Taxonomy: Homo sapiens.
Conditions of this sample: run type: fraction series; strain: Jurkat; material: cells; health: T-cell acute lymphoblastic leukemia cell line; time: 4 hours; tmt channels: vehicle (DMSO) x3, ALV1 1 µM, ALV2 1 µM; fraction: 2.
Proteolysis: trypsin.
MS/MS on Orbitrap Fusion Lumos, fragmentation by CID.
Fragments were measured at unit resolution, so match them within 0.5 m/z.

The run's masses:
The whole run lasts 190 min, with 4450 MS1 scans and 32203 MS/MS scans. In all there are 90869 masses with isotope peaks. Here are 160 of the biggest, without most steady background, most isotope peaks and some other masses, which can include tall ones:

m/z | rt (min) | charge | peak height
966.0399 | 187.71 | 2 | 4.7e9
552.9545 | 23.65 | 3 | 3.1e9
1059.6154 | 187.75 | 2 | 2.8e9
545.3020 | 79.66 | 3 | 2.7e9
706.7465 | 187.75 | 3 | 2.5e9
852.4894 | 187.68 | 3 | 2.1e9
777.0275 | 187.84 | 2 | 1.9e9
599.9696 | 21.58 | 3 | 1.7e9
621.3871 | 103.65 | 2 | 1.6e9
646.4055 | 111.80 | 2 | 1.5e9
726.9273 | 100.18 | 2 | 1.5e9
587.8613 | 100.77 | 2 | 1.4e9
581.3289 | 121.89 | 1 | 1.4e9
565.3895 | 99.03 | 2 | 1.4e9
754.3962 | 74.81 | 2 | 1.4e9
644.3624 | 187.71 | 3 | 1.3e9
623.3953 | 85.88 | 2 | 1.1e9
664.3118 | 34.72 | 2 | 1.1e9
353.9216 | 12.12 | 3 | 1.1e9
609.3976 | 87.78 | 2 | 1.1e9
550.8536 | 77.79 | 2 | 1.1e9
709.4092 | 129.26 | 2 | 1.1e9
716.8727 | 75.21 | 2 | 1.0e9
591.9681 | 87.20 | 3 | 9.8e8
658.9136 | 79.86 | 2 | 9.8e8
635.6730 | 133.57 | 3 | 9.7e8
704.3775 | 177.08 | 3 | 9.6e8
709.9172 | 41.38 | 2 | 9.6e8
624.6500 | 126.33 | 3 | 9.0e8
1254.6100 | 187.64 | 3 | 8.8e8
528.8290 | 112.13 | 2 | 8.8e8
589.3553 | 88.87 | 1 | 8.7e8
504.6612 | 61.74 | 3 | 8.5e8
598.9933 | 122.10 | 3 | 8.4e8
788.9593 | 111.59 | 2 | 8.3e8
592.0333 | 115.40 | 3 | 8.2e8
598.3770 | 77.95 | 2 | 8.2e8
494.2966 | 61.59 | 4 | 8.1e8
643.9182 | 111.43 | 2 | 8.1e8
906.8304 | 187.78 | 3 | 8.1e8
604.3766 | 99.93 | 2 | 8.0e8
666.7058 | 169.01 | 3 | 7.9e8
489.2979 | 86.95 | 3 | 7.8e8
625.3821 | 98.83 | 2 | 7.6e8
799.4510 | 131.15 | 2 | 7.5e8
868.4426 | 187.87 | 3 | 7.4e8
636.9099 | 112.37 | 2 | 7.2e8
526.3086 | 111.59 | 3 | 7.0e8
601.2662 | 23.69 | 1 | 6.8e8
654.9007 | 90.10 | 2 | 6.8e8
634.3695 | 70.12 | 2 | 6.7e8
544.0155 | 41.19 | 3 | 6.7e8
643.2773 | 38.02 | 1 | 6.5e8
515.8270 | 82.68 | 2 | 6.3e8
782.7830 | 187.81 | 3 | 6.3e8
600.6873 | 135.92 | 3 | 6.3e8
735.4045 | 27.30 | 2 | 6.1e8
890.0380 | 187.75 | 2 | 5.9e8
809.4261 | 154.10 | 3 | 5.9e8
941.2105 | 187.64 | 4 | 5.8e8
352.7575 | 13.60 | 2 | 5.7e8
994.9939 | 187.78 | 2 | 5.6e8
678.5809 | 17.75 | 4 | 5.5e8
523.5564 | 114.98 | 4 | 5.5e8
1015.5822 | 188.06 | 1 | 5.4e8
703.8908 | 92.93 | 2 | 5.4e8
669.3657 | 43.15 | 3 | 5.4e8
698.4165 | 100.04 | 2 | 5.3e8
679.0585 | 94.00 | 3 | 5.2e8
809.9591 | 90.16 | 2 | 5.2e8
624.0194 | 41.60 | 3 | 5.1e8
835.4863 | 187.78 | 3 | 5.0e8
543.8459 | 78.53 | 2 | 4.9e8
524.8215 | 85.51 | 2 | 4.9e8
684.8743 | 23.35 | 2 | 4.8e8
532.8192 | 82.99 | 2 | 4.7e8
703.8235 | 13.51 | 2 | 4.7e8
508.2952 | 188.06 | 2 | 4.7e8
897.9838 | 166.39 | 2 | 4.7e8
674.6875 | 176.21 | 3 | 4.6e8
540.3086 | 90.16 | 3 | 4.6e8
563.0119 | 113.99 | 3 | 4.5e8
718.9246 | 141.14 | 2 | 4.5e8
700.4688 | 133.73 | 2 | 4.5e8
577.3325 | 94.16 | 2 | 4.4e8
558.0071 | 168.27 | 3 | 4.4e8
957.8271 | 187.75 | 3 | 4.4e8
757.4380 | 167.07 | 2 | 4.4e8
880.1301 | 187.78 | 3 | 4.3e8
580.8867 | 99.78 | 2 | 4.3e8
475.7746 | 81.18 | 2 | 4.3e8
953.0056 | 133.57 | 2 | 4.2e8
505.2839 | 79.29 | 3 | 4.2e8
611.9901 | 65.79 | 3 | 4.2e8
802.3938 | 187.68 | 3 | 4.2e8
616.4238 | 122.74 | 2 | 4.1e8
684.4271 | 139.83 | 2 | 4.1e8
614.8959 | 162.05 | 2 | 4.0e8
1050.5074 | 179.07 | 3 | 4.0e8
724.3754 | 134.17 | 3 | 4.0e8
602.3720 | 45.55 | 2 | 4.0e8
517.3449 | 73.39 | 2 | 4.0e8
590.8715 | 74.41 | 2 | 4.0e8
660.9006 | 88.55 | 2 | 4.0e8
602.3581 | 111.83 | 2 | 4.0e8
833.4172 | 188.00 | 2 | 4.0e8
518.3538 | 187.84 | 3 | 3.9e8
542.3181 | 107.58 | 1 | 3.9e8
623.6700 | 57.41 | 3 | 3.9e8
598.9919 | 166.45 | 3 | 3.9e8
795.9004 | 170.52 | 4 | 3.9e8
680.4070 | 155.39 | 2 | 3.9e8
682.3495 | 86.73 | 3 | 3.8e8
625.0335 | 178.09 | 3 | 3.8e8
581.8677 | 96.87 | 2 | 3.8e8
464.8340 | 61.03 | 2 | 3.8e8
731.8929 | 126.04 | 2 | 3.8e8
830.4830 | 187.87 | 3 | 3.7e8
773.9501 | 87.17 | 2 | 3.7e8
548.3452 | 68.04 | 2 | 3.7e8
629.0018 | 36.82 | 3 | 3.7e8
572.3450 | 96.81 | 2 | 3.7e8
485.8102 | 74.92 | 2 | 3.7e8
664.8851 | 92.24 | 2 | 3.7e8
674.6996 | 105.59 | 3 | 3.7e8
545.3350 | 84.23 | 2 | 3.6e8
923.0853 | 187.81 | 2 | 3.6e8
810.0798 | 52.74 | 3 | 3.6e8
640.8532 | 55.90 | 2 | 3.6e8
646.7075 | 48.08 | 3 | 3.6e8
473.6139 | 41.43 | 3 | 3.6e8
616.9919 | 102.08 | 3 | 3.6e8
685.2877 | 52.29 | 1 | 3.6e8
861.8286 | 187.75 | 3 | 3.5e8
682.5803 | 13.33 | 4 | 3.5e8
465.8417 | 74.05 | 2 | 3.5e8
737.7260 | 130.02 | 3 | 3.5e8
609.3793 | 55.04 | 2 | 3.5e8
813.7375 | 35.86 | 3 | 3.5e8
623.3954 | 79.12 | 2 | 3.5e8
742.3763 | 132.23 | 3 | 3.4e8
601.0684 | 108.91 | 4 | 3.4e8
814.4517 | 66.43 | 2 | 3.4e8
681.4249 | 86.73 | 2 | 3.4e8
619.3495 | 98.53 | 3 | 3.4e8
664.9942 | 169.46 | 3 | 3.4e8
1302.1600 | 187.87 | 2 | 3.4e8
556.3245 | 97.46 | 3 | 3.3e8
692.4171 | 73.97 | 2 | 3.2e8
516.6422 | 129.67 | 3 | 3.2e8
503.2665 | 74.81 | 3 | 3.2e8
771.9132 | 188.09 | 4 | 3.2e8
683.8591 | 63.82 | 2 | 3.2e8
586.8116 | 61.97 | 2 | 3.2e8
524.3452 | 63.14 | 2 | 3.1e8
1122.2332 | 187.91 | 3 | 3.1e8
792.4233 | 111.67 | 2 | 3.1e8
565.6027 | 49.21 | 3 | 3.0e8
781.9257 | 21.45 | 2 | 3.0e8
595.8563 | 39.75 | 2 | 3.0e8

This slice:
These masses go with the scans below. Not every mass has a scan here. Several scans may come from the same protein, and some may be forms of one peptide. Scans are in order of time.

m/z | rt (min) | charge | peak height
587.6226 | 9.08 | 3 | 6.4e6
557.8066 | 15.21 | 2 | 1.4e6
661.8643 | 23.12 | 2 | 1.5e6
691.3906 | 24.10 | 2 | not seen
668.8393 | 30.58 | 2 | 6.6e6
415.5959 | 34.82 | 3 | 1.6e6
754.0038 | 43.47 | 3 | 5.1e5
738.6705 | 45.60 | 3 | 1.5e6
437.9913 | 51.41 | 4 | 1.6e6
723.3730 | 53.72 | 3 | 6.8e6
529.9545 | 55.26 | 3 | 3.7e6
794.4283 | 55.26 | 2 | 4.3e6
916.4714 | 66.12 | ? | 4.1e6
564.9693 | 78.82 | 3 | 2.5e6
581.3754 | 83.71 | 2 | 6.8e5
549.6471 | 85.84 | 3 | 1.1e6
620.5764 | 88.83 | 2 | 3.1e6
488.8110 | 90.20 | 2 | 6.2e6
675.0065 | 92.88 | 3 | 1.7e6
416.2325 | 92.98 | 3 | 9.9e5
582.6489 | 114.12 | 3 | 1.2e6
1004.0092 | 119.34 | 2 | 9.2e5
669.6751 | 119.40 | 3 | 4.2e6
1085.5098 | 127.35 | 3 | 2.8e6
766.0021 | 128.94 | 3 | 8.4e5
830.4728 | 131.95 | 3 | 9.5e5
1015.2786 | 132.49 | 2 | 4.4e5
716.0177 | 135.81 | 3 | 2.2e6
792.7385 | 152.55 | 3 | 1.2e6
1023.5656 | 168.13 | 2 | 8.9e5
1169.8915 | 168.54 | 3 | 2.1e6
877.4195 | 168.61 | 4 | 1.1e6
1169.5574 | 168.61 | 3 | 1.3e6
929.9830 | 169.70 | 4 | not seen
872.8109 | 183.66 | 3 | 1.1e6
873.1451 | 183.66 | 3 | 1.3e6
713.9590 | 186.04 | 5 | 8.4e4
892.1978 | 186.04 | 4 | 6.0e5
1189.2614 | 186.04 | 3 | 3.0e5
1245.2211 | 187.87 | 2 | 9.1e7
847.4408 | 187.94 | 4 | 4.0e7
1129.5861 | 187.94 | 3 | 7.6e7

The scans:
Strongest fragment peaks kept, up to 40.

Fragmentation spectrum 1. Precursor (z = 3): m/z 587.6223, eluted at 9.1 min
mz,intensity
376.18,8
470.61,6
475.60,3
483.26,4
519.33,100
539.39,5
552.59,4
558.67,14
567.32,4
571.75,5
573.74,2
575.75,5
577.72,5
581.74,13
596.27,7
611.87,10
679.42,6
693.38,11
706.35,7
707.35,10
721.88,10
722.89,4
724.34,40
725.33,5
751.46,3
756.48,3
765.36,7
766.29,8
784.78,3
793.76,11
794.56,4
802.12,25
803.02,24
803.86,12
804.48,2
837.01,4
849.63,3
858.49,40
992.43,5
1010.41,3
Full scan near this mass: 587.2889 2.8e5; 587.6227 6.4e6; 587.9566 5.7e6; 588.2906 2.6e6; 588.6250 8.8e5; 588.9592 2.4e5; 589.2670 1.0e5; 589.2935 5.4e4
Interpreted peaks: none
Sequences that fit: not identified

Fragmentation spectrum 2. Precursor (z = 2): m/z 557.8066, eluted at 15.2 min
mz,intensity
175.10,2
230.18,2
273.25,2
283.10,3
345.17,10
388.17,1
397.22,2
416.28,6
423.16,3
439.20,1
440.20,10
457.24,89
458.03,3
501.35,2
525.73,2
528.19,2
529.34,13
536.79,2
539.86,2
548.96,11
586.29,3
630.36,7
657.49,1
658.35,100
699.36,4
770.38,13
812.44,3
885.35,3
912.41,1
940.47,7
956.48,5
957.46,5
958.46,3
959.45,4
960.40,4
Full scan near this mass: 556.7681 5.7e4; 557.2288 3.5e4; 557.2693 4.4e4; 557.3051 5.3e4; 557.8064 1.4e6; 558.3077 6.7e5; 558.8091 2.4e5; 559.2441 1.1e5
Interpreted peaks: y1 at 175.10 | y4 at 457.24 | y5 at 586.29 | y6 at 699.36 | y7 at 770.38 | b1 at 345.17 | b2 at 416.28 | b3 at 529.34 | b4 at 658.35 | b6 at 812.44 | b7 at 940.47 | y4-NH3 at 440.20 | a3 at 501.35 | a4 at 630.36 | precursor-H2O++ at 548.96
Sequences that fit: {"[TMT6plex]-DALEPGQR": "secure"}
Source protein: Adenine phosphoribosyltransferase (APRT, P07741)

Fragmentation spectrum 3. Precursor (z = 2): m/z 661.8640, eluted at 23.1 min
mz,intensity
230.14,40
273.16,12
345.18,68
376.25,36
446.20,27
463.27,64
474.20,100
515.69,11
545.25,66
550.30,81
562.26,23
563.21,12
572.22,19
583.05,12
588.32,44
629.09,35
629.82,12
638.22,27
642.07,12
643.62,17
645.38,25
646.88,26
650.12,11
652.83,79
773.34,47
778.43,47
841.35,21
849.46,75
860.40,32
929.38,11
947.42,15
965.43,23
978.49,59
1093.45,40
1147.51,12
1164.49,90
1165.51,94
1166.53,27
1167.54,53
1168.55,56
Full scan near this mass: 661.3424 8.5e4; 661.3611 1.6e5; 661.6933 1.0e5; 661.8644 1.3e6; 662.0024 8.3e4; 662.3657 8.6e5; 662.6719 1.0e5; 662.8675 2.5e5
Interpreted peaks: y1 at 376.25 | y2 at 463.27 | y3 at 550.30 | y5 at 778.43 | y6 at 849.46 | y7 at 978.49 | b1 at 345.18 | b2 at 474.20 | b3 at 545.25 | b5 at 773.34 | b6 at 860.40 | b7 at 947.42 | y4-H2O at 645.38 | b7-H2O at 929.38 | a2 at 446.20 | precursor-H2O++ at 652.83
Sequences that fit: {"[TMT6plex]-DEADLSSK[TMT6plex]": "secure"}
Source protein: Transmembrane protein 209 (TMEM209, Q96SK2)

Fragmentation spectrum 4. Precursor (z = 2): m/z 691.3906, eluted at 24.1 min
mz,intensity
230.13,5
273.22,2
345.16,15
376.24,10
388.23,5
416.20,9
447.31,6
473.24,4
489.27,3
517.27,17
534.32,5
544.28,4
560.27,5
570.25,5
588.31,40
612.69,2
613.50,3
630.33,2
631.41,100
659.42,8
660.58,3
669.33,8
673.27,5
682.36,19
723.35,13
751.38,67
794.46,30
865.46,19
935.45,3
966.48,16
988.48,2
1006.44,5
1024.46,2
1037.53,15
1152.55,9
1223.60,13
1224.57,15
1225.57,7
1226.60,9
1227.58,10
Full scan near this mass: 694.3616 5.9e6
Interpreted peaks: y1 at 376.24 | y2 at 447.31 | y3 at 534.32 | y4 at 631.41 | y5 at 794.46 | y6 at 865.46 | y7 at 966.48 | y8 at 1037.53 | b1 at 345.16 | b2 at 416.20 | b3 at 517.27 | b4 at 588.31 | b5 at 751.38 | b7 at 935.45 | b8 at 1006.44 | y4-H2O at 613.50 | b4-H2O at 570.25 | b8-H2O at 988.48 | a2 at 388.23 | a3 at 489.27 | a4 at 560.27 | a5 at 723.35 | precursor-H2O++ at 682.36
Sequences that fit: {"[TMT6plex]-DATAYPSAK[TMT6plex]": "secure"}
Source protein: Transcription factor E2-alpha (TCF3, P15923)

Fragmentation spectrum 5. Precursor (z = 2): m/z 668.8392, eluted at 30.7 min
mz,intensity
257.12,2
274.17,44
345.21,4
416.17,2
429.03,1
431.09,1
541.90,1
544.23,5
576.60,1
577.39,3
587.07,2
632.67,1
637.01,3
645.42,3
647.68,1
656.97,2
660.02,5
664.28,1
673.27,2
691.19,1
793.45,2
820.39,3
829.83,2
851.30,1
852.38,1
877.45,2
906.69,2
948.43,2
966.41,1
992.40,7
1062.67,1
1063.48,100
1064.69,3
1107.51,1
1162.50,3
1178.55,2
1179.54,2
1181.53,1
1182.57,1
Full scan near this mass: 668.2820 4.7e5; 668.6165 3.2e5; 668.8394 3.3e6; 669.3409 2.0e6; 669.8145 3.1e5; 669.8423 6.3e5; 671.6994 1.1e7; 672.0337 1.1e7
Interpreted peaks: y2 at 274.17 | y9 at 992.40 | b1 at 345.21 | b3 at 544.23 | b4 at 673.27 | b5 at 820.39 | b6 at 877.45 | b7 at 948.43 | b8 at 1063.48 | b9 at 1162.50 | y2-NH3 at 257.12 | a4 at 645.42 | precursor-H2O++ at 660.02
Sequences that fit: {"[TMT6plex]-DAQEFGADVR": "secure"}
Source protein: Bromodomain-containing protein 4 (BRD4, O60885)

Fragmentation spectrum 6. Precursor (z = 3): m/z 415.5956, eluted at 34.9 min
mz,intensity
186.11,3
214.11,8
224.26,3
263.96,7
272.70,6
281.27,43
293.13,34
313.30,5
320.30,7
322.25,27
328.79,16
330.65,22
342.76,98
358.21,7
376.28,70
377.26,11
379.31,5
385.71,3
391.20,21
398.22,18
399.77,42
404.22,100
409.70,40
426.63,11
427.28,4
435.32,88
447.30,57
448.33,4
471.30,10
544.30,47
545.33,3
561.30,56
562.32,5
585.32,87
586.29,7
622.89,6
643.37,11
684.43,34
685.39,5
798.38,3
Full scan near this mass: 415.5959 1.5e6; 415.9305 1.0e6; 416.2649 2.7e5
Interpreted peaks: y1 at 376.28 | y2 at 447.30 | y2++ at 224.26 | y3 at 561.30 | y3++ at 281.27 | y4++ at 330.65 | b2 at 471.30 | b3 at 585.32 | b4 at 684.43 | b4++ at 342.76 | b5 at 798.38 | b5++ at 399.77 | b6++ at 435.32 | y3-NH3 at 544.30 | y4-NH3 at 643.37 | b5-H2O++ or b5-NH3++ at 391.20 | precursor-H2O+++ at 409.70 | y1 M+1 at 377.26 | y2 M+1 at 448.33 | y3-NH3 M+1 at 545.33 | y3 M+1 at 562.32 | b3 M+1 at 586.29 | b4 M+1 at 685.39
Sequences that fit: {"[TMT6plex]-QLNVNAK[TMT6plex]": "probable"}

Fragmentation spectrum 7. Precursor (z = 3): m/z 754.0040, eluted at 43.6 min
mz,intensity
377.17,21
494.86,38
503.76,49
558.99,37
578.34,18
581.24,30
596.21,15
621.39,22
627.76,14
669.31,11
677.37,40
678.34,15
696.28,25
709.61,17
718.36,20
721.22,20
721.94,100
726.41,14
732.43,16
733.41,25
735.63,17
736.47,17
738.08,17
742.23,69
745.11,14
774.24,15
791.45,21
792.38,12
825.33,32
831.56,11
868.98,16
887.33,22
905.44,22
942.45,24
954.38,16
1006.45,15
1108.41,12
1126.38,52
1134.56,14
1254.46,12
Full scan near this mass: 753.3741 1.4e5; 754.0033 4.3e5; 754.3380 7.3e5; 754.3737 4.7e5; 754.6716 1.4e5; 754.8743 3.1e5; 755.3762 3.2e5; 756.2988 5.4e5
Interpreted peaks: y3 at 377.17 | y5 at 581.24 | y6 at 696.28 | y7 at 825.33 | y8 at 954.38 | y10 at 1126.38 | y11 at 1254.46 | y11++ at 627.76 | y13++ at 735.63 | b3 at 578.34 | b4 at 677.37 | b5 at 791.45 | b6 at 905.44 | b7 at 1006.45 | b7++ at 503.76 | b8 at 1134.56 | b9++ at 596.21 | b11++ at 718.36 | b14++ at 868.98 | b15++ at 942.45 | y10-H2O at 1108.41 | y12-H2O++ at 669.31 | y13-H2O++ at 726.41 | b13-H2O++ at 831.56
Sequences that fit: {"[TMT6plex]-NSFVNNTQGDEEN[Deamidated]GFSDR": "secure"}
Source protein: Rho GTPase-activating protein 5 (ARHGAP5, Q13017)

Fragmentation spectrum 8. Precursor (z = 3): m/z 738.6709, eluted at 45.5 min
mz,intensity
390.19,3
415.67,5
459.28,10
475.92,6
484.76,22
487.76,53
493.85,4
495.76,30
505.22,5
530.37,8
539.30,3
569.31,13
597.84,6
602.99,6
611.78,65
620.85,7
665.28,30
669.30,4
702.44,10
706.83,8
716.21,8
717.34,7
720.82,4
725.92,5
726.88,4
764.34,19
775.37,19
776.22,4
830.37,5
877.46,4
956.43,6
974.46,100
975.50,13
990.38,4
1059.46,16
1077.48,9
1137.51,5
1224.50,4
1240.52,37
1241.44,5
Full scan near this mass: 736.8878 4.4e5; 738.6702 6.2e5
Interpreted peaks: y3 at 390.19 | y4 at 505.22 | y5 at 665.28 | y6 at 764.34 | y7 at 877.46 | y8 at 974.46 | y8++ at 487.76 | y9 at 1137.51 | y9++ at 569.31 | y10 at 1224.50 | b2 at 459.28 | b4 at 716.21 | b5 at 830.37 | b6 at 990.38 | b6++ at 495.76 | b7 at 1077.48 | b8 at 1240.52 | b8++ at 620.85 | b9++ at 669.30 | b10++ at 725.92 | b11++ at 775.37 | b7-H2O at 1059.46 | b8-H2O++ at 611.78 | y8 M+1 at 975.50 | b8 M+1 at 1241.44
Sequences that fit: {"[TMT6plex]-QTPC[Carbamidomethyl]NC[Carbamidomethyl]SYPLVC[Carbamidomethyl]DSQR": "secure"}
Source protein: tRNA (carboxymethyluridine(34)-5-O)-methyltransferase ALKBH8 (ALKBH8, Q96BT7)

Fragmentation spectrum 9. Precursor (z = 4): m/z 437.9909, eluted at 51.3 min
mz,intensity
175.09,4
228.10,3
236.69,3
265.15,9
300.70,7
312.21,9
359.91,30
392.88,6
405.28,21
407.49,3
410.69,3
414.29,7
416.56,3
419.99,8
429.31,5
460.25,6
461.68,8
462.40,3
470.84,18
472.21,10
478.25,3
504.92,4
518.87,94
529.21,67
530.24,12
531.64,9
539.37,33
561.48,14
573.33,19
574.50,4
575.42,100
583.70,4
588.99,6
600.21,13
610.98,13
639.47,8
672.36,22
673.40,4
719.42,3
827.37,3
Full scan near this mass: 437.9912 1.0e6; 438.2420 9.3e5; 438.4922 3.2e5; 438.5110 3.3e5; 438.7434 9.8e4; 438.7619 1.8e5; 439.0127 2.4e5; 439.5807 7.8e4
Interpreted peaks: y1 at 175.09 | y2 at 312.21 | y3 at 472.21 | y3++ at 236.69 | y4 at 529.21 | y4++ at 265.15 | y5 at 600.21 | y5++ at 300.70 | y7 at 827.37 | y7++ at 414.29 | y8++ at 470.84 | y9++ at 539.37 | y9+++ at 359.91 | y10++ at 588.99 | b2 at 460.25 | b3 at 573.33 | b4 at 672.36 | b5++ at 405.28 | b6++ at 461.68 | b7++ at 518.87 | b8++ at 575.42 | b9++ at 610.98 | b10++ at 639.47 | b11++ at 719.42 | y4 M+1 at 530.24 | b3 M+1 at 574.50 | b4 M+1 at 673.40
Sequences that fit: {"[TMT6plex]-ETLVHLNLAGC[Carbamidomethyl]HR": "secure"}
Source protein: F-box/LRR-repeat protein 19 (FBXL19, Q6PCT2)

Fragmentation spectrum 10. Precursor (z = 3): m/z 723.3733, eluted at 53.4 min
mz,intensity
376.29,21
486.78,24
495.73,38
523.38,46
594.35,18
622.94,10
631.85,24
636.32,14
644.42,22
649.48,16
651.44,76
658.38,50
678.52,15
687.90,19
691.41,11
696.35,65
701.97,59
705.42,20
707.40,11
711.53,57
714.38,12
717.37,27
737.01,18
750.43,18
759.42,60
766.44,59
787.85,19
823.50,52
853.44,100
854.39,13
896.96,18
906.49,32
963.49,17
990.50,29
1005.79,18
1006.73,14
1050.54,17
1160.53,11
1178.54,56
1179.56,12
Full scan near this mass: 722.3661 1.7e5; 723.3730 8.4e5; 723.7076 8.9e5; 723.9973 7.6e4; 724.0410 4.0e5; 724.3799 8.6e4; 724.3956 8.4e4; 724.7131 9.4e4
Interpreted peaks: y1 at 376.29 | y2 at 523.38 | y3 at 594.35 | y4 at 651.44 | y5 at 766.44 | y6 at 853.44 | y7 at 990.50 | y7++ at 495.73 | y10++ at 631.85 | y12++ at 737.01 | b4 at 696.35 | b6 at 906.49 | b7 at 963.49 | b8 at 1050.54 | b9 at 1178.54 | b10++ at 658.38 | b11++ at 701.97 | b12++ at 759.42 | b13++ at 787.85 | b14++ at 823.50 | b15++ at 896.96 | y10-H2O++ at 622.94 | b10-H2O++ at 649.48 | b12-H2O++ at 750.43 | precursor-H2O+++ at 717.37 | y6 M+1 at 854.39 | b9 M+1 at 1179.56
Sequences that fit: {"[TMT6plex]-DTSYPLGSQHSDGAFK[TMT6plex]": "secure"}
Source protein: Tudor domain-containing protein 3 (TDRD3, Q9H7E2)

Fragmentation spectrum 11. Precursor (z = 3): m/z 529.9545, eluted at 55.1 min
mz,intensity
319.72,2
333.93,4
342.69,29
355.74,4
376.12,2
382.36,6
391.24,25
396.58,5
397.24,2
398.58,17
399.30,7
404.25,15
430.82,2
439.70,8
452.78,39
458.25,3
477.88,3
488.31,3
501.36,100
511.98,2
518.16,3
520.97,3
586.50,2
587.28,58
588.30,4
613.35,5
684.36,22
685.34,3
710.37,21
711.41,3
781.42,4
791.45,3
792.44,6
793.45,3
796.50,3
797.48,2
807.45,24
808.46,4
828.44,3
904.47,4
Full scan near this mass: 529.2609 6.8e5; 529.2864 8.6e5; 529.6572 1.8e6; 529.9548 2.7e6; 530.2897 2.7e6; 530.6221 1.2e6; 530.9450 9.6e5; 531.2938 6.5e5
Interpreted peaks: y5 at 613.35 | y6 at 710.37 | y6++ at 355.74 | y7 at 807.45 | y7++ at 404.25 | y8 at 904.47 | y8++ at 452.78 | y9++ at 501.36 | b3 at 458.25 | b4 at 587.28 | b5 at 684.36 | b5++ at 342.69 | b6 at 781.42 | b6++ at 391.24 | b7++ at 439.70 | b8++ at 488.31 | b4 M+1 at 588.30 | b5 M+1 at 685.34 | y6 M+1 at 711.41 | y7 M+1 at 808.46
Sequences that fit: {"[TMT6plex]-GGNEPPPPPPPFR": "secure"}
Source protein: Serine/threonine-protein phosphatase 1 regulatory subunit 10 (PPP1R10, Q96QC0)

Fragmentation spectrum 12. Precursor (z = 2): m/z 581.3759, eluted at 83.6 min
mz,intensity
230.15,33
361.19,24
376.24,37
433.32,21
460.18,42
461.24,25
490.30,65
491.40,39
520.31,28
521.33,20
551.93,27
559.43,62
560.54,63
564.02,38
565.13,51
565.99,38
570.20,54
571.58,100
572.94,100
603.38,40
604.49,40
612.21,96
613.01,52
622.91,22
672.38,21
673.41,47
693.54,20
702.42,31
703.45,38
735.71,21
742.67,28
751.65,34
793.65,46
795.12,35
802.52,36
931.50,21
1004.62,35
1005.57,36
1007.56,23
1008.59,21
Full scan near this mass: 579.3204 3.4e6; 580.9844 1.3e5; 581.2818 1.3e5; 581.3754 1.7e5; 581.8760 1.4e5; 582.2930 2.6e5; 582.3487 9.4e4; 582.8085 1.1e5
Interpreted peaks: y1 at 376.24 | y2 at 433.32 | y3 at 490.30 | y4 at 603.38 | y5 at 702.42 | b1 at 361.19 | b2 at 460.18 | b3 at 559.43 | b4 at 672.38
Sequences that fit: {"[TMT6plex]-MVVLGGK[TMT6plex]": "secure"}
Source protein: Kelch-like protein 6 (KLHL6, Q8WZ60)

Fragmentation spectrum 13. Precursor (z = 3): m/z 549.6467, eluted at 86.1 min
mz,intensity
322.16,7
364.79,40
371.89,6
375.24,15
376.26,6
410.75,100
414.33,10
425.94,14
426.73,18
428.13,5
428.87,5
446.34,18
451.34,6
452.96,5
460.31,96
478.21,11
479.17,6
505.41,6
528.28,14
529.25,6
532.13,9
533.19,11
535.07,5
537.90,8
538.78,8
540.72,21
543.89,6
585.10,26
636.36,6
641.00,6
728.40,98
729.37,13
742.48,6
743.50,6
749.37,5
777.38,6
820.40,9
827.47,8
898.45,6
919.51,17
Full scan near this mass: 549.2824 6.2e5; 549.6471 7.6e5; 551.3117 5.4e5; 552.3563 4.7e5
Interpreted peaks: y4 at 532.13 | y6 at 728.40 | y6++ at 364.79 | y7 at 827.47 | y7++ at 414.33 | y8 at 898.45 | y12++ at 641.00 | b4 at 636.36 | b5 at 749.37 | b5++ at 375.24 | b6 at 820.40 | b6++ at 410.75 | b7 at 919.51 | b7++ at 460.31 | b2-H2O at 446.34 | b7-H2O++ at 451.34 | y6 M+1 at 729.37
Sequences that fit: {"[TMT6plex]-HPDGIAVPVM[Oxidation]LPR": "secure"}
Source protein: tRNA (carboxymethyluridine(34)-5-O)-methyltransferase ALKBH8 (ALKBH8, Q96BT7)

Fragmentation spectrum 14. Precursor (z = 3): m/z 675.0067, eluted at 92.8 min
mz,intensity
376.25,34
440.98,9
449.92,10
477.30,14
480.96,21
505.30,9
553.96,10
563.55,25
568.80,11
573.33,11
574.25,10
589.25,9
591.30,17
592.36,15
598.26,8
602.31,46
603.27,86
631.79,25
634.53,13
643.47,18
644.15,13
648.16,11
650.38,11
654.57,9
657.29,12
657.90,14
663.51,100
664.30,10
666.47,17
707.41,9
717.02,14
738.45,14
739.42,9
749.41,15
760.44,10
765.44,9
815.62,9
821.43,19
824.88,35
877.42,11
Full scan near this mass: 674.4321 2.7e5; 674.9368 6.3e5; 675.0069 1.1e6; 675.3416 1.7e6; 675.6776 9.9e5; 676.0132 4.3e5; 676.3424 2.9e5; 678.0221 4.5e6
Interpreted peaks: y1 at 376.25 | y2 at 477.30 | y3 at 591.30 | y4 at 738.45 | y8++ at 602.31 | y10++ at 666.47 | b9++ at 563.55 | b10++ at 643.47 | b11++ at 717.02 | y3-H2O at 573.33 | y4 M+1 at 739.42
Sequences that fit: {"[TMT6plex]-M[Oxidation]VSEAGTGFC[Carbamidomethyl]FNTK[TMT6plex]": "secure"}
Source protein: Large ribosomal subunit protein bL33m (MRPL33, O75394)

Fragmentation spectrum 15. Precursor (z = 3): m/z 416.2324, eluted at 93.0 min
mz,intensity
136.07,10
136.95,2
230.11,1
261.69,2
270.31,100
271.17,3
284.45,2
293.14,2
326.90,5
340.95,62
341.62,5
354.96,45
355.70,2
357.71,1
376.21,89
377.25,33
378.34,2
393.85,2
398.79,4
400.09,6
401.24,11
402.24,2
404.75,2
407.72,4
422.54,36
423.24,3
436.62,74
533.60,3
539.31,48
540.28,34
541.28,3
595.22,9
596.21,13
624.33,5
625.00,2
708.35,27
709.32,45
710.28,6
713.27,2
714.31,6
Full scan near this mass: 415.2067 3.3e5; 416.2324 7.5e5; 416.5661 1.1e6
Interpreted peaks: none
Sequences that fit: unknown

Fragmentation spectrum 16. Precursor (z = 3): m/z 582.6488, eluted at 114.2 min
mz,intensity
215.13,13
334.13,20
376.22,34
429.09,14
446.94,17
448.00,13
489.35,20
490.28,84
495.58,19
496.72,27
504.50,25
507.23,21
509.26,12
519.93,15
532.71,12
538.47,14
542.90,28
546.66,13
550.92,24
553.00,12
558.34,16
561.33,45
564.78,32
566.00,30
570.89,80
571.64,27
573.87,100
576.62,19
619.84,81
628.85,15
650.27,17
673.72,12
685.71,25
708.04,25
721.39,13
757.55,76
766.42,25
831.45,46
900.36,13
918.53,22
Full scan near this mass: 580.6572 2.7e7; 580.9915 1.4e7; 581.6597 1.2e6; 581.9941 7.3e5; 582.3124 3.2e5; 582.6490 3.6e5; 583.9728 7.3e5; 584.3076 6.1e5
Interpreted peaks: y1 at 376.22 | y2 at 490.28 | y3 at 561.33 | y7++ at 489.35 | y8++ at 546.66 | y12++ at 766.42 | b2 at 215.13 | b4 at 429.09 | b8 at 900.36 | b9++ at 507.23 | b10++ at 542.90 | b12++ at 628.85 | b13++ at 685.71 | b12-H2O++ at 619.84 | precursor-H2O+++ at 576.62
Sequences that fit: {"TLVDPENMLATANK[TMT6plex]": "secure"}
Source protein: Serine/threonine-protein phosphatase 4 regulatory subunit 3A (PPP4R3A, Q6IN85)

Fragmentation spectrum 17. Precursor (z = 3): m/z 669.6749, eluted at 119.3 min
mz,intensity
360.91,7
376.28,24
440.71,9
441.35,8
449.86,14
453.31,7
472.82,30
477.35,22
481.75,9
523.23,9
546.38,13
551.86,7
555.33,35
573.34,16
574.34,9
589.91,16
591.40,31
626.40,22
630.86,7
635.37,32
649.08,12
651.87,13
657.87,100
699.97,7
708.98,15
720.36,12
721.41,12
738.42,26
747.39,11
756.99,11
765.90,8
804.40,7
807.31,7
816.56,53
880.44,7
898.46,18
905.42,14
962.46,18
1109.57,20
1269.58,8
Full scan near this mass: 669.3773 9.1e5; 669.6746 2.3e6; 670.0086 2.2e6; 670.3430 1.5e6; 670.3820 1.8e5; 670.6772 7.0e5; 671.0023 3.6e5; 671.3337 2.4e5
Against scan 14, this peptide measures about 16.00 Da lighter. Shared peaks include scan 14's y1, y2, y3 and y4. Moved by the same mass, divided by the ion's charge: that scan's b9++ to 555.33, b10++ to 635.37, b11++ to 708.98.
Interpreted peaks: y1 at 376.28 | y2 at 477.35 | y3 at 591.40 | y4 at 738.42 | y5 at 898.46 | y5++ at 449.86 | y6++ at 523.23 | y7++ at 551.86 | y9++ at 630.86 | b5 at 747.39 | b6 at 804.40 | b7 at 905.42 | b7++ at 453.31 | b8 at 962.46 | b8++ at 481.75 | b9 at 1109.57 | b9++ at 555.33 | b10 at 1269.58 | b10++ at 635.37 | b11++ at 708.98 | b13++ at 816.56 | y3-H2O at 573.34 | y4-H2O at 720.36 | y5-H2O at 880.44 | b8-H2O++ at 472.82 | b9-H2O++ at 546.38 | b10-H2O++ at 626.40 | b11-H2O++ at 699.97 | b12-H2O++ at 756.99 | b13-H2O++ at 807.31
Sequences that fit: {"[TMT6plex]-MVSEAGTGFC[Carbamidomethyl]FNTK[TMT6plex]": "secure"}
Source protein: Large ribosomal subunit protein bL33m (MRPL33, O75394)

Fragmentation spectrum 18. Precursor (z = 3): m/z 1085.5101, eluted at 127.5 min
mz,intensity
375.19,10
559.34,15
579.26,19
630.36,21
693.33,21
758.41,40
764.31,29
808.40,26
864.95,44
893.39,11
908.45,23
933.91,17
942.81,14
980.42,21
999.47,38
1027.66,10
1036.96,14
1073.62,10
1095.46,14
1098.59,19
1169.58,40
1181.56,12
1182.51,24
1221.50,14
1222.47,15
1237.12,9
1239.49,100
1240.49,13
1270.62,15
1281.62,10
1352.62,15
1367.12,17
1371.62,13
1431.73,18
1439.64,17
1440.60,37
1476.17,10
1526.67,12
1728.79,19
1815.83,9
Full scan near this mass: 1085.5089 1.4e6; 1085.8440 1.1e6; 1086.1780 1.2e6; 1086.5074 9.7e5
Interpreted peaks: y3 at 375.19 | y5 at 579.26 | y6 at 693.33 | y8 at 893.39 | y9 at 980.42 | y10 at 1095.46 | y11 at 1182.51 | y12 at 1239.49 | y13 at 1352.62 | y14 at 1439.64 | y15 at 1526.67 | b3 at 559.34 | b4 at 630.36 | b5 at 758.41 | b8 at 1027.66 | b9 at 1098.59 | b10 at 1169.58 | b11 at 1270.62 | b12 at 1371.62 | b14++ at 808.40 | b15 at 1728.79 | b15++ at 864.95 | b16 at 1815.83 | b16++ at 908.45 | b19++ at 1036.96 | b22++ at 1181.56 | b24++ at 1281.62 | b26++ at 1367.12 | b27++ at 1440.60 | b28++ at 1476.17 | y12-H2O at 1221.50 | y12-NH3 at 1222.47 | b23-H2O++ at 1237.12 | b27-H2O++ at 1431.73 | y7 or y15++ at 764.31 | y18++ or b17-H2O++ at 942.81 | b18-H2O++ or a8 at 999.47 | y12 M+1 at 1240.49
Sequences that fit: {"[TMT6plex]-ESLAQGPDAATTDELSSLGSDSEANGFAER": "secure"}
Source protein: TBC1 domain family member 10A (TBC1D10A, Q9BXI6)

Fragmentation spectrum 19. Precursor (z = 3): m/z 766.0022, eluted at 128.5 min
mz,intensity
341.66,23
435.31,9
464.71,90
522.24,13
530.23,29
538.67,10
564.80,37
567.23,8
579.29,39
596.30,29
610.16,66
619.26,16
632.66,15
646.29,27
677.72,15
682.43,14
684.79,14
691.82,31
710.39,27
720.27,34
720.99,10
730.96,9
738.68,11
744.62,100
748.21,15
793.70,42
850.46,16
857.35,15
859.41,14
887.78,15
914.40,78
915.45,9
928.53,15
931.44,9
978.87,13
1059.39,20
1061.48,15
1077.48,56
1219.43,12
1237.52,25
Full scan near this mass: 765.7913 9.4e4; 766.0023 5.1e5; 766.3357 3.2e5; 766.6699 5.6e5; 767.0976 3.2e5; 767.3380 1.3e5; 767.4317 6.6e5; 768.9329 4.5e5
Interpreted peaks: y3 at 435.31 | y4 at 522.24 | y5 at 579.29 | y6 at 710.39 | y7 at 857.35 | y8 at 914.40 | y9 at 1077.48 | y10 at 1237.52 | y10++ at 619.26 | y11++ at 684.79 | b3 at 567.23 | b4 at 682.43 | b4++ at 341.66 | b6 at 928.53 | b6++ at 464.71 | b7 at 1059.39 | b8 at 1219.43 | b8++ at 610.16 | b9++ at 691.82 | b10++ at 720.27 | b11++ at 793.70 | b12++ at 859.41 | b13++ at 887.78 | b14++ at 931.44 | b16++ at 1061.48 | b12-H2O++ at 850.46 | b15-H2O++ at 978.87 | b7++ or y9-H2O++ at 530.23 | y8 M+1 at 915.45
Sequences that fit: {"[TMT6plex]-VTHDMDMC[Carbamidomethyl]YGM[Oxidation]MGSLFR": "probable"}
Source protein: Cytosolic purine 5'-nucleotidase (NT5C2, P49902)

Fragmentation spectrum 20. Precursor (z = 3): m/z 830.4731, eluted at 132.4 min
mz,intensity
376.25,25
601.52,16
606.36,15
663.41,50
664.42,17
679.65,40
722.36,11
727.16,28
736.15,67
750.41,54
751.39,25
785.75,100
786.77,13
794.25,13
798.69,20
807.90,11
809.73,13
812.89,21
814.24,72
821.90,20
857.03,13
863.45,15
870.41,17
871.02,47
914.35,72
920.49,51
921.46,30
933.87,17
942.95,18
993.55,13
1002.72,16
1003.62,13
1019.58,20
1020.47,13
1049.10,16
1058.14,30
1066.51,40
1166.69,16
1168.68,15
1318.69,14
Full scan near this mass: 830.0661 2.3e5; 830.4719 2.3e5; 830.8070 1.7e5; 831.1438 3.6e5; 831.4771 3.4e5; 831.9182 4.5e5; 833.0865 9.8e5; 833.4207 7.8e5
Interpreted peaks: y1 at 376.25 | y3 at 606.36 | y4 at 663.41 | y5 at 750.41 | y6 at 863.45 | y7 at 920.49 | y8 at 1019.58 | y18++ at 1066.51 | b10++ at 679.65 | b11++ at 736.15 | b12++ at 785.75 | b13++ at 814.24 | b14++ at 870.41 | b15++ at 914.35 | b16++ at 942.95 | b17++ at 993.55 | y10-H2O++ at 601.52 | y4 M+1 at 664.42 | y5 M+1 at 751.39 | y7 M+1 at 921.46 | y8 M+1 at 1020.47
Sequences that fit: {"[TMT6plex]-EPRPPSYTISIVGLSGTEK[TMT6plex]": "secure"}
Source protein: Rho GTPase-activating protein 5 (ARHGAP5, Q13017)

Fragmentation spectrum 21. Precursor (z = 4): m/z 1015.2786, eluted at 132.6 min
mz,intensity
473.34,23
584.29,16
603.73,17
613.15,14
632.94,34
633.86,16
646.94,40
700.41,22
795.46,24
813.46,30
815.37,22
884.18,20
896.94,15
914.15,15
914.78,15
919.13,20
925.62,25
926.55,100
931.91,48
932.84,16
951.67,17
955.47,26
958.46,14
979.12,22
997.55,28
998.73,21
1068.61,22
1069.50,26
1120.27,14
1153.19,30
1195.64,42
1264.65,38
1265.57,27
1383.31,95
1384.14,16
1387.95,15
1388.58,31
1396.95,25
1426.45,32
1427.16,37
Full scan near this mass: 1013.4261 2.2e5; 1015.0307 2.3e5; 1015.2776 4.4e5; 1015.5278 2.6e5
Interpreted peaks: y2 at 473.34 | y4 at 700.41 | y9 at 1264.65 | y9++ at 632.94 | y23++ at 1426.45 | b7 at 955.47 | b8 at 1068.61 | b10++ at 646.94 | b23++ at 1396.95 | y3-NH3 or y8++ at 584.29 | b30+++ or y19-H2O++ at 1195.64 | y9 M+1 at 1265.57
Sequences that fit: {"[TMT6plex]-EAPSPLMIHSPQMSQFQSLTHQSPPQQNVQPK[TMT6plex] picked at isotope +2": "favoured"}
Source protein: Bromodomain-containing protein 4 (BRD4, O60885), if the peptide is right

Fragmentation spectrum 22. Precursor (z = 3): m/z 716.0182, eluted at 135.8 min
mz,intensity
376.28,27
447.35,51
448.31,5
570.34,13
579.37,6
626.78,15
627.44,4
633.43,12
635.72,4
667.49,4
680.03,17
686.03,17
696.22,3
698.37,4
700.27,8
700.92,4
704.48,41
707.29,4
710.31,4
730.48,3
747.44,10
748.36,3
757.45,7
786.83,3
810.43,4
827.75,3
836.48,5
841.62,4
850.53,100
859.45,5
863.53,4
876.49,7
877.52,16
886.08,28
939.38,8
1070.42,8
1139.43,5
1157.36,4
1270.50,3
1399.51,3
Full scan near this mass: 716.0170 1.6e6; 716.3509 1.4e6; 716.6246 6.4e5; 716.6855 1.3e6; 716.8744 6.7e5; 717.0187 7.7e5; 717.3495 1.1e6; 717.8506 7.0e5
Interpreted peaks: y1 at 376.28 | y2 at 447.35 | y3 at 633.43 | y4 at 747.44 | y5 at 876.49 | b4 at 810.43 | b5 at 939.38 | b6 at 1070.42 | b7 at 1157.36 | b7++ at 579.37 | b8 at 1270.50 | b8++ at 635.72 | b9 at 1399.51 | b9++ at 700.27 | b10++ at 757.45 | b11++ at 850.53 | b12++ at 886.08 | y4-NH3 at 730.48 | y5-NH3 at 859.45 | b7-H2O at 1139.43 | b7-H2O++ at 570.34 | b8-H2O++ at 626.78 | y2 M+1 at 448.31
Sequences that fit: {"[TMT6plex]-C[Carbamidomethyl]QEYEMSLENWAK[TMT6plex]": "secure"}
Source protein: Glycerol kinase 5 (GK5, Q6ZS86)

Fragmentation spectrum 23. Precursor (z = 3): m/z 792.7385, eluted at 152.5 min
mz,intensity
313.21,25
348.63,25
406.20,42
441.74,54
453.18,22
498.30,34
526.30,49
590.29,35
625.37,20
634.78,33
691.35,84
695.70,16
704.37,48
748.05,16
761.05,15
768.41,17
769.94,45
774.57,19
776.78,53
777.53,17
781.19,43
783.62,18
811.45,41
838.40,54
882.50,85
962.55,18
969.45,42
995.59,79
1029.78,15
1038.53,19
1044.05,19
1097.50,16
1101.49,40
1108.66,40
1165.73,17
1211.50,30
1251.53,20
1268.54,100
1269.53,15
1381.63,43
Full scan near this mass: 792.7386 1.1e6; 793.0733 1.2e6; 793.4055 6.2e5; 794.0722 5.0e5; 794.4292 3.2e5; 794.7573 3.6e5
Interpreted peaks: y3 at 453.18 | y4 at 590.29 | y5 at 691.35 | y6 at 838.40 | y7 at 969.45 | y8 at 1097.50 | y9 at 1211.50 | y10 at 1268.54 | y10++ at 634.78 | y11 at 1381.63 | y12++ at 748.05 | y13++ at 783.62 | y18++ at 1038.53 | b3 at 526.30 | b4 at 625.37 | b4++ at 313.21 | b5++ at 348.63 | b6 at 811.45 | b7 at 882.50 | b8 at 995.59 | b9 at 1108.66 | b10 at 1165.73 | b12++ at 704.37 | b13++ at 769.94 | b16++ at 962.55 | b17++ at 1044.05 | b18++ at 1101.49 | y10-NH3 at 1251.53 | y13-H2O++ at 774.57 | b13-H2O++ at 761.05 | a3 at 498.30 | y10 M+1 at 1269.53
Sequences that fit: {"[TMT6plex]-APQVADAILGNQMFTHYDR": "secure"}
Source protein: Clathrin heavy chain 1 (CLTC, Q00610)

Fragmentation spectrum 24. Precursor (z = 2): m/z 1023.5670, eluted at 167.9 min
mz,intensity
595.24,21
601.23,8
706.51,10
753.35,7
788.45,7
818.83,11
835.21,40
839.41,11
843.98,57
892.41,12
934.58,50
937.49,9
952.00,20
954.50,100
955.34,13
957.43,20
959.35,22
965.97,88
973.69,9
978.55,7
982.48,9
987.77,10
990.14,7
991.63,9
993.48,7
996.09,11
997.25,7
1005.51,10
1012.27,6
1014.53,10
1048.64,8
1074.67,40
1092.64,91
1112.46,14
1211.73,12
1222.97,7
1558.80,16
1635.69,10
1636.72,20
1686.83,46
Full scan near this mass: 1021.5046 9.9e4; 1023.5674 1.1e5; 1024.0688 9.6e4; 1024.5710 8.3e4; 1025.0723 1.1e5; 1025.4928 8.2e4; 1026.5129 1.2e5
Interpreted peaks: y9 at 954.50 | y11 at 1112.46 | y12 at 1211.73 | b4 at 706.51 | b6 at 934.58 | b7 at 991.63 | b8 at 1092.64 | b13 at 1558.80 | b14 at 1686.83 | b14++ at 843.98 | b15++ at 892.41 | b16++ at 965.97 | y8-H2O at 839.41 | y9-NH3 at 937.49 | b7-H2O at 973.69 | b8-H2O at 1074.67 | b5 or b14-H2O++ at 835.21 | precursor-H2O++ at 1014.53 | y9 M+1 at 955.34
Sequences that fit: {"[TMT6plex]-LHIIEVGTPPTGNQPFP": "secure"}
Source protein: Clathrin heavy chain 1 (CLTC, Q00610)

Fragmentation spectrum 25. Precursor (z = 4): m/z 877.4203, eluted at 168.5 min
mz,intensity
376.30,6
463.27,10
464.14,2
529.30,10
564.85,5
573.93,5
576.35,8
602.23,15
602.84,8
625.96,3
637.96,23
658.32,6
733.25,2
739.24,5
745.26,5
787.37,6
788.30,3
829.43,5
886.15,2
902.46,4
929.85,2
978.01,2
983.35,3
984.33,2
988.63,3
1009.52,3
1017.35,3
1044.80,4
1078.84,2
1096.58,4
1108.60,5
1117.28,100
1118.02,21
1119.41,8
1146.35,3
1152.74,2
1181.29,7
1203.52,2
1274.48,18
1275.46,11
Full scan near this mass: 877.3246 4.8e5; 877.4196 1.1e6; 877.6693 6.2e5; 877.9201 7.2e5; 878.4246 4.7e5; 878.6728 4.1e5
Interpreted peaks: y1 at 376.30 | y2 at 463.27 | y3 at 576.35 | y7 at 1009.52 | y9++ at 625.96 | y16++ at 988.63 | y18++ at 1117.28 | y20++ at 1181.29 | b3 at 529.30 | b4 at 658.32 | b5 at 787.37 | b6 at 902.46 | b7 at 1017.35 | b8 at 1146.35 | b9 at 1203.52 | b9++ at 602.23 | b10 at 1274.48 | b10++ at 637.96 | y2 M+1 at 464.14 | b5 M+1 at 788.30 | b10 M+1 at 1275.46
Sequences that fit: {"[TMT6plex]-DAIEEDDEGAPC[Carbamidomethyl]PAEDELALQDNGFLSK[TMT6plex]": "secure"}
Source protein: Isoform 2 of Protrudin (ZFYVE27, Q5T4F4-2) (or a close relative)

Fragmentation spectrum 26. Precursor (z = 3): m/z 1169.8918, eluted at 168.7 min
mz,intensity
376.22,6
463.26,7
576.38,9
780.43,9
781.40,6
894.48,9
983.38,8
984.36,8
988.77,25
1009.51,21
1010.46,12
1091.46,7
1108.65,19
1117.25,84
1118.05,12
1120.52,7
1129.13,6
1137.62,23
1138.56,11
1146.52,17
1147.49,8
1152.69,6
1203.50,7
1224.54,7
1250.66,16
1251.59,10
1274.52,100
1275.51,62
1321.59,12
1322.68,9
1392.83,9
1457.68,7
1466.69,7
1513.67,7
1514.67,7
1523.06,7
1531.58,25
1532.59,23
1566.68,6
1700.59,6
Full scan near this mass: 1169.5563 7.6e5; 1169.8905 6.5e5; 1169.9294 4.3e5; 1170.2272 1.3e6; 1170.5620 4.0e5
Interpreted peaks: y1 at 376.22 | y2 at 463.26 | y3 at 576.38 | y5 at 780.43 | y6 at 894.48 | y7 at 1009.51 | y8 at 1137.62 | y9 at 1250.66 | y10 at 1321.59 | y16++ at 988.77 | y18++ at 1117.25 | y19++ at 1152.69 | b8 at 1146.52 | b9 at 1203.50 | b10 at 1274.52 | b12 at 1531.58 | b19++ at 1129.13 | b24++ at 1392.83 | b27++ at 1566.68 | y5 M+1 at 781.40 | y7 M+1 at 1010.46 | y8 M+1 at 1138.56 | b8 M+1 at 1147.49 | y9 M+1 at 1251.59 | b10 M+1 at 1275.51 | y10 M+1 at 1322.68 | b12 M+1 at 1532.59
Sequences that fit: {"[TMT6plex]-DAIEEDDEGAPC[Carbamidomethyl]PAEDELALQDNGFLSK[TMT6plex] picked at isotope +1": "probable"}
Source protein: Isoform 2 of Protrudin (ZFYVE27, Q5T4F4-2) (or a close relative)

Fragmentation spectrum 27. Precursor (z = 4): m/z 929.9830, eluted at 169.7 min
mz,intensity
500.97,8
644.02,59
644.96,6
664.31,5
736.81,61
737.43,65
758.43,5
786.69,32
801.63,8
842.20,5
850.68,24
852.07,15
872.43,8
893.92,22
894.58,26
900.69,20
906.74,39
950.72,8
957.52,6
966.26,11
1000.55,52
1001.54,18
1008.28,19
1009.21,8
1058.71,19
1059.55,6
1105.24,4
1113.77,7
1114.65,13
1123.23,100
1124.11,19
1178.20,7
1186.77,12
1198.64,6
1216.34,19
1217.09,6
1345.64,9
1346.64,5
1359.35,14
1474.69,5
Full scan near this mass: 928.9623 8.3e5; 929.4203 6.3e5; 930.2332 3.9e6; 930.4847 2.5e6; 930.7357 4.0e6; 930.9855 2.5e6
Interpreted peaks: y9++ at 644.02 | y10++ at 736.81 | y11++ at 786.69 | y12++ at 850.68 | y13++ at 893.92 | y14++ at 950.72 | y15++ at 1008.28 | y16++ at 1058.71 | y18++ at 1186.77 | y21++ at 1359.35 | y21+++ at 906.74 | b6 at 758.43 | b7 at 872.43 | b8 at 1000.55 | b10 at 1198.64 | b11 at 1345.64 | b13++ at 801.63 | b14++ at 852.07 | b16++ at 966.26 | b19++ at 1123.23 | b20++ at 1216.34 | b8++ or b3 at 500.97 | b8 M+1 at 1001.54 | b11 M+1 at 1346.64
Sequences that fit: {"[TMT6plex]-LGTSGLNQPTFQQTDLSQVWPEANQHFSK[TMT6plex]": "secure"}
Source protein: Isoform 2 of CCR4-NOT transcription complex subunit 1 (CNOT1, A5YKK6-2)

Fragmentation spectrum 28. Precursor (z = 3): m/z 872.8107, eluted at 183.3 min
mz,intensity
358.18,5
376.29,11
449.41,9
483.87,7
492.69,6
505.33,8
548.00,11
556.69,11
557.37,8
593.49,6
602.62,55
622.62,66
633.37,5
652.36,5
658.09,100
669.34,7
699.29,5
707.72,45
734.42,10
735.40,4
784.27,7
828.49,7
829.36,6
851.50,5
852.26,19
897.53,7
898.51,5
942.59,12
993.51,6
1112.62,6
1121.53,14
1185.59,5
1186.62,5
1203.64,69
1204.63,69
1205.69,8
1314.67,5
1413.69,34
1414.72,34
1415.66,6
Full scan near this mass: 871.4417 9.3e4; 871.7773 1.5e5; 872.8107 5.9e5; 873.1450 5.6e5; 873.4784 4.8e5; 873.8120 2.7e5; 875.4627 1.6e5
Interpreted peaks: y1 at 376.29 | y2 at 505.33 | y3 at 633.37 | y4 at 734.42 | y6 at 993.51 | y8 at 1203.64 | y8++ at 602.62 | b1 at 358.18 | b4 at 669.34 | b6 at 897.53 | b6++ at 449.41 | b8 at 1112.62 | b8++ at 556.69 | b9++ at 622.62 | b10 at 1314.67 | b10++ at 658.09 | b11 at 1413.69 | b11++ at 707.72 | y8-H2O at 1185.59 | y13-H2O++ at 851.50 | b8-H2O++ at 548.00 | y4 M+1 at 735.40 | b6 M+1 at 898.51 | b11 M+1 at 1414.72
Sequences that fit: {"[TMT6plex]-QPTIDLSQMAVPIQMTQEK[TMT6plex]": "secure"}
Source protein: BRCA2-interacting transcriptional repressor EMSY (EMSY, Q7Z589)

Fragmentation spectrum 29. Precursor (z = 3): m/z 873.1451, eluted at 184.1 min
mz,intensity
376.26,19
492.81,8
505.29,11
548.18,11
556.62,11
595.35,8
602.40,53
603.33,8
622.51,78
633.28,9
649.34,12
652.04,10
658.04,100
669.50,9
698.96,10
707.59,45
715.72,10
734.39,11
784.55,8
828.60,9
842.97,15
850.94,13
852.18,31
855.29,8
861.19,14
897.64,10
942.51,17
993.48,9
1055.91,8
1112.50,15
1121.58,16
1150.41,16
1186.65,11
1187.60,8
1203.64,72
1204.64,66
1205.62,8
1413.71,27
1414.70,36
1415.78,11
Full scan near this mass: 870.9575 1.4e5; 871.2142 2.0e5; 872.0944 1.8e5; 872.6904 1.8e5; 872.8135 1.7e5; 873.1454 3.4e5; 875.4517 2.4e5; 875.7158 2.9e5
Interpreted peaks: y1 at 376.26 | y2 at 505.29 | y3 at 633.28 | y4 at 734.39 | y6 at 993.48 | y8 at 1203.64 | y8++ at 602.40 | y9++ at 652.04 | b4 at 669.50 | b5 at 784.55 | b6 at 897.64 | b7++ at 492.81 | b8 at 1112.50 | b9++ at 622.51 | b10++ at 658.04 | b11 at 1413.71 | b11++ at 707.59 | y8-NH3 at 1186.65 | b10-H2O++ or b10-NH3++ at 649.34 | y8-NH3 M+1 at 1187.60 | y8 M+1 at 1204.64
Sequences that fit: {"[TMT6plex]-QPTIDLSQMAVPIQMTQEK[TMT6plex] picked at isotope +1": "secure"}
Source protein: BRCA2-interacting transcriptional repressor EMSY (EMSY, Q7Z589)

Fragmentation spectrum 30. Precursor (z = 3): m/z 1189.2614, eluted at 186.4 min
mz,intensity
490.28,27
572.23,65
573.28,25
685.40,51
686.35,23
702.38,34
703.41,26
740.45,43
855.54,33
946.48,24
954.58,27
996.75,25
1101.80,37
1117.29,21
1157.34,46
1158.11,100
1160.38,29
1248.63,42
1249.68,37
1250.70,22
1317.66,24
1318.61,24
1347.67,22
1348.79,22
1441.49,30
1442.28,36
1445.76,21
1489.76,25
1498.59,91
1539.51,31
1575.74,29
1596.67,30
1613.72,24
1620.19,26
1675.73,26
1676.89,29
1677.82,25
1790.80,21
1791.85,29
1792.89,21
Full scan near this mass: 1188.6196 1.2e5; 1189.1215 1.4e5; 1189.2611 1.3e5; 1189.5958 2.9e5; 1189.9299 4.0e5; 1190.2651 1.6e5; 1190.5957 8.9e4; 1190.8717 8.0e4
Interpreted peaks: y2 at 490.28 | y4 at 740.45 | y5 at 855.54 | y6 at 954.58 | y7 at 1101.80 | y8 at 1248.63 | y9 at 1347.67 | y14++ at 946.48 | y15++ at 996.75 | y22++ at 1441.49 | b4 at 572.23 | b5 at 685.40 | b10 at 1317.66 | b11 at 1445.76 | b13 at 1675.73 | b14 at 1790.80 | b4 M+1 at 573.28 | b5 M+1 at 686.35 | y8 M+1 at 1249.68 | b10 M+1 at 1318.61 | y9 M+1 at 1348.79 | b13 M+1 at 1676.89
Sequences that fit: {"[TMT6plex]-VAGDLPYGWEQETDENGQVFFVDHINK[TMT6plex]": "secure"}
Source protein: WW domain-containing oxidoreductase (WWOX, Q9NZC7)

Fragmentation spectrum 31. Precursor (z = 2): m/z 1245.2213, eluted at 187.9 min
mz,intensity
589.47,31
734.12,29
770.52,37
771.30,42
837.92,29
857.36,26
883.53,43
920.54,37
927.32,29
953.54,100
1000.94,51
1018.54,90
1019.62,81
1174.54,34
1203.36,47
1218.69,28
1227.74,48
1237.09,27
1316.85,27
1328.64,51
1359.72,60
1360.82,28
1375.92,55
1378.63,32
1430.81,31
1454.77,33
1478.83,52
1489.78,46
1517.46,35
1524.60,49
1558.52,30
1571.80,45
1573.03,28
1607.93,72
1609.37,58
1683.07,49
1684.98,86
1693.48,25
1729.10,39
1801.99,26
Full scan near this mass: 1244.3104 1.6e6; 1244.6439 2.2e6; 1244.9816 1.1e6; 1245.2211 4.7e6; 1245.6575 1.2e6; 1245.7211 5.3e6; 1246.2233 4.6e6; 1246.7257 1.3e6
Interpreted peaks: y7 at 1018.54 | y9 at 1218.69 | b5 at 770.52 | b6 at 883.53 | y14-NH3 at 1801.99 | precursor-NH3++ at 1237.09
Sequences that fit: {"[TMT6plex]-LQAEVLEC[Carbamidomethyl]VSLVELTSLK[TMT6plex]": "uncertain"}
Source protein: Adenine phosphoribosyltransferase (APRT, P07741), if the peptide is right

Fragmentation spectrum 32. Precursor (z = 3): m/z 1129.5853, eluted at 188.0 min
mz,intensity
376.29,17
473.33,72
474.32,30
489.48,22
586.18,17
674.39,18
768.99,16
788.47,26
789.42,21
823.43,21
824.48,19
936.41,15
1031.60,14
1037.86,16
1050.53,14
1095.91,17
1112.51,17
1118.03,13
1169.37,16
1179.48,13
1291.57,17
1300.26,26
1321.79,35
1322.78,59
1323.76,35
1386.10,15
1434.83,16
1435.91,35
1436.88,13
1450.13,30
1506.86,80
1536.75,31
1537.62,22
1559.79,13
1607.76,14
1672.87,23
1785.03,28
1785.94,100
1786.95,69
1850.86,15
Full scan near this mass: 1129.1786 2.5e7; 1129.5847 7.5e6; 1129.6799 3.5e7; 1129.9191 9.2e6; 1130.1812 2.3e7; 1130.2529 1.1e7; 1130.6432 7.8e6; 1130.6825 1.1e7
Interpreted peaks: y1 at 376.29 | y2 at 489.48 | y4 at 674.39 | y5 at 788.47 | y7 at 1050.53 | y14 at 1850.86 | b12 at 1536.75 | b12++ at 768.99 | b13 at 1607.76 | b19++ at 1169.37 | b21++ at 1300.26 | b23++ at 1386.10 | b24++ at 1450.13 | y23-H2O++ at 1435.91 | b12 M+1 at 1537.62
Sequences that fit: {"[TMT6plex]-GVLAC[Carbamidomethyl]LDGYMNIALEQTEEYVNGQLK[TMT6plex]": "probable"}
Source protein: U6 snRNA-associated Sm-like protein LSm6 (LSM6, P62312)

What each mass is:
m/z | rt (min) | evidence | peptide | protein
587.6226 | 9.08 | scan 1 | unassigned | -
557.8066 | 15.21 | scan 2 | [TMT6plex]-DALEPGQR | APRT
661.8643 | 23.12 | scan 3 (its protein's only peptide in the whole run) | [TMT6plex]-DEADLSSK[TMT6plex] | TMEM209 (rests on one peptide)
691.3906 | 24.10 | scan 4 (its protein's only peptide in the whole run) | [TMT6plex]-DATAYPSAK[TMT6plex] | TCF3 (rests on one peptide)
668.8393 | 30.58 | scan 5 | [TMT6plex]-DAQEFGADVR | BRD4
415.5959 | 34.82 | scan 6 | [TMT6plex]-QLNVNAK[TMT6plex] | -
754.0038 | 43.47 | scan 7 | [TMT6plex]-NSFVNNTQGDEEN[Deamidated]GFSDR | ARHGAP5
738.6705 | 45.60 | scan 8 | [TMT6plex]-QTPC[Carbamidomethyl]NC[Carbamidomethyl]SYPLVC[Carbamidomethyl]DSQR | ALKBH8
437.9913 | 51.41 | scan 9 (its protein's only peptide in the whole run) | [TMT6plex]-ETLVHLNLAGC[Carbamidomethyl]HR | FBXL19 (rests on one peptide)
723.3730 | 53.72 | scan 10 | [TMT6plex]-DTSYPLGSQHSDGAFK[TMT6plex] | TDRD3
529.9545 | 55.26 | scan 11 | [TMT6plex]-GGNEPPPPPPPFR | PPP1R10
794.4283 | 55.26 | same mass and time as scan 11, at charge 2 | [TMT6plex]-GGNEPPPPPPPFR | PPP1R10
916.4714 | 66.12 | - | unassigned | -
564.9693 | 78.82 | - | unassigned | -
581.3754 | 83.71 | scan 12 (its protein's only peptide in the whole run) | [TMT6plex]-MVVLGGK[TMT6plex] | KLHL6 (rests on one peptide)
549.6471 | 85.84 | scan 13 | [TMT6plex]-HPDGIAVPVM[Oxidation]LPR | ALKBH8
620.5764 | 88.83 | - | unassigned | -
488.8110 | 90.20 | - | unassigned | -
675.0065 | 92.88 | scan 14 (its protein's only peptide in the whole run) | [TMT6plex]-M[Oxidation]VSEAGTGFC[Carbamidomethyl]FNTK[TMT6plex] | MRPL33 (rests on one peptide)
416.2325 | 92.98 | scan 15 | unassigned | -
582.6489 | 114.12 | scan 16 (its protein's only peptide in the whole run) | TLVDPENMLATANK[TMT6plex] | PPP4R3A (rests on one peptide)
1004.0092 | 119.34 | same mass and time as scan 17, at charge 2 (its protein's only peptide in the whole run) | [TMT6plex]-MVSEAGTGFC[Carbamidomethyl]FNTK[TMT6plex] | MRPL33 (rests on one peptide)
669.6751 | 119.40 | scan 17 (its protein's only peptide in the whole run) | [TMT6plex]-MVSEAGTGFC[Carbamidomethyl]FNTK[TMT6plex] | MRPL33 (rests on one peptide)
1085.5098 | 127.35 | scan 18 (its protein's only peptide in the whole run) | [TMT6plex]-ESLAQGPDAATTDELSSLGSDSEANGFAER | TBC1D10A (rests on one peptide)
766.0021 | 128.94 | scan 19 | [TMT6plex]-VTHDMDMC[Carbamidomethyl]YGM[Oxidation]MGSLFR | NT5C2
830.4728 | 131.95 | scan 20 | [TMT6plex]-EPRPPSYTISIVGLSGTEK[TMT6plex] | ARHGAP5
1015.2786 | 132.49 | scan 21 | [TMT6plex]-EAPSPLMIHSPQMSQFQSLTHQSPPQQNVQPK[TMT6plex] picked at isotope +2 (uncertain) | BRD4, if the peptide is right
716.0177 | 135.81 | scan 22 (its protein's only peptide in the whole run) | [TMT6plex]-C[Carbamidomethyl]QEYEMSLENWAK[TMT6plex] | GK5 (rests on one peptide)
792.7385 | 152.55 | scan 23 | [TMT6plex]-APQVADAILGNQMFTHYDR | CLTC
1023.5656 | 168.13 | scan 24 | [TMT6plex]-LHIIEVGTPPTGNQPFP | CLTC
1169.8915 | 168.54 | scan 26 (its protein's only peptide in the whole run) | [TMT6plex]-DAIEEDDEGAPC[Carbamidomethyl]PAEDELALQDNGFLSK[TMT6plex] picked at isotope +1 | ZFYVE27 (or a close relative) (rests on one peptide)
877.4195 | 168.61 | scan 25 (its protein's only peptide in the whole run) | [TMT6plex]-DAIEEDDEGAPC[Carbamidomethyl]PAEDELALQDNGFLSK[TMT6plex] | ZFYVE27 (or a close relative) (rests on one peptide)
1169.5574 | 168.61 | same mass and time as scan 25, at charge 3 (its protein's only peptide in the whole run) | [TMT6plex]-DAIEEDDEGAPC[Carbamidomethyl]PAEDELALQDNGFLSK[TMT6plex] | ZFYVE27 (or a close relative) (rests on one peptide)
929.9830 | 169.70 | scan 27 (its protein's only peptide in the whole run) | [TMT6plex]-LGTSGLNQPTFQQTDLSQVWPEANQHFSK[TMT6plex] | CNOT1 (rests on one peptide)
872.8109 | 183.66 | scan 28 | [TMT6plex]-QPTIDLSQMAVPIQMTQEK[TMT6plex] | EMSY
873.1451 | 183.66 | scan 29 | [TMT6plex]-QPTIDLSQMAVPIQMTQEK[TMT6plex] picked at isotope +1 | EMSY
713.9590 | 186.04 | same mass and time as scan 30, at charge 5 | [TMT6plex]-VAGDLPYGWEQETDENGQVFFVDHINK[TMT6plex] | WWOX
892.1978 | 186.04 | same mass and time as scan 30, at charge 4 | [TMT6plex]-VAGDLPYGWEQETDENGQVFFVDHINK[TMT6plex] | WWOX
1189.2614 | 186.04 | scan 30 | [TMT6plex]-VAGDLPYGWEQETDENGQVFFVDHINK[TMT6plex] | WWOX
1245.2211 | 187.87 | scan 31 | [TMT6plex]-LQAEVLEC[Carbamidomethyl]VSLVELTSLK[TMT6plex] (uncertain) | APRT, if the peptide is right
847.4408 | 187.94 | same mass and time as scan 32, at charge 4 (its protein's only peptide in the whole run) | [TMT6plex]-GVLAC[Carbamidomethyl]LDGYMNIALEQTEEYVNGQLK[TMT6plex] | LSM6 (rests on one peptide)
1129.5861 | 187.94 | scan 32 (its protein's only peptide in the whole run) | [TMT6plex]-GVLAC[Carbamidomethyl]LDGYMNIALEQTEEYVNGQLK[TMT6plex] | LSM6 (rests on one peptide)

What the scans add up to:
- Scans 7 and 20: 2 peptides of Rho GTPase-activating protein 5 (ARHGAP5, Q13017). These scans cover residues 7-25 and 1123-1140 of its 1502 residues.
- Scans 8 and 13: 2 peptides of tRNA (carboxymethyluridine(34)-5-O)-methyltransferase ALKBH8 (ALKBH8, Q96BT7). These scans cover residues 264-276 and 338-353 of its 664 residues.
- Scans 23 and 24: 2 peptides of Clathrin heavy chain 1 (CLTC, Q00610). These scans cover residues 228-244 and 592-610 of its 1675 residues.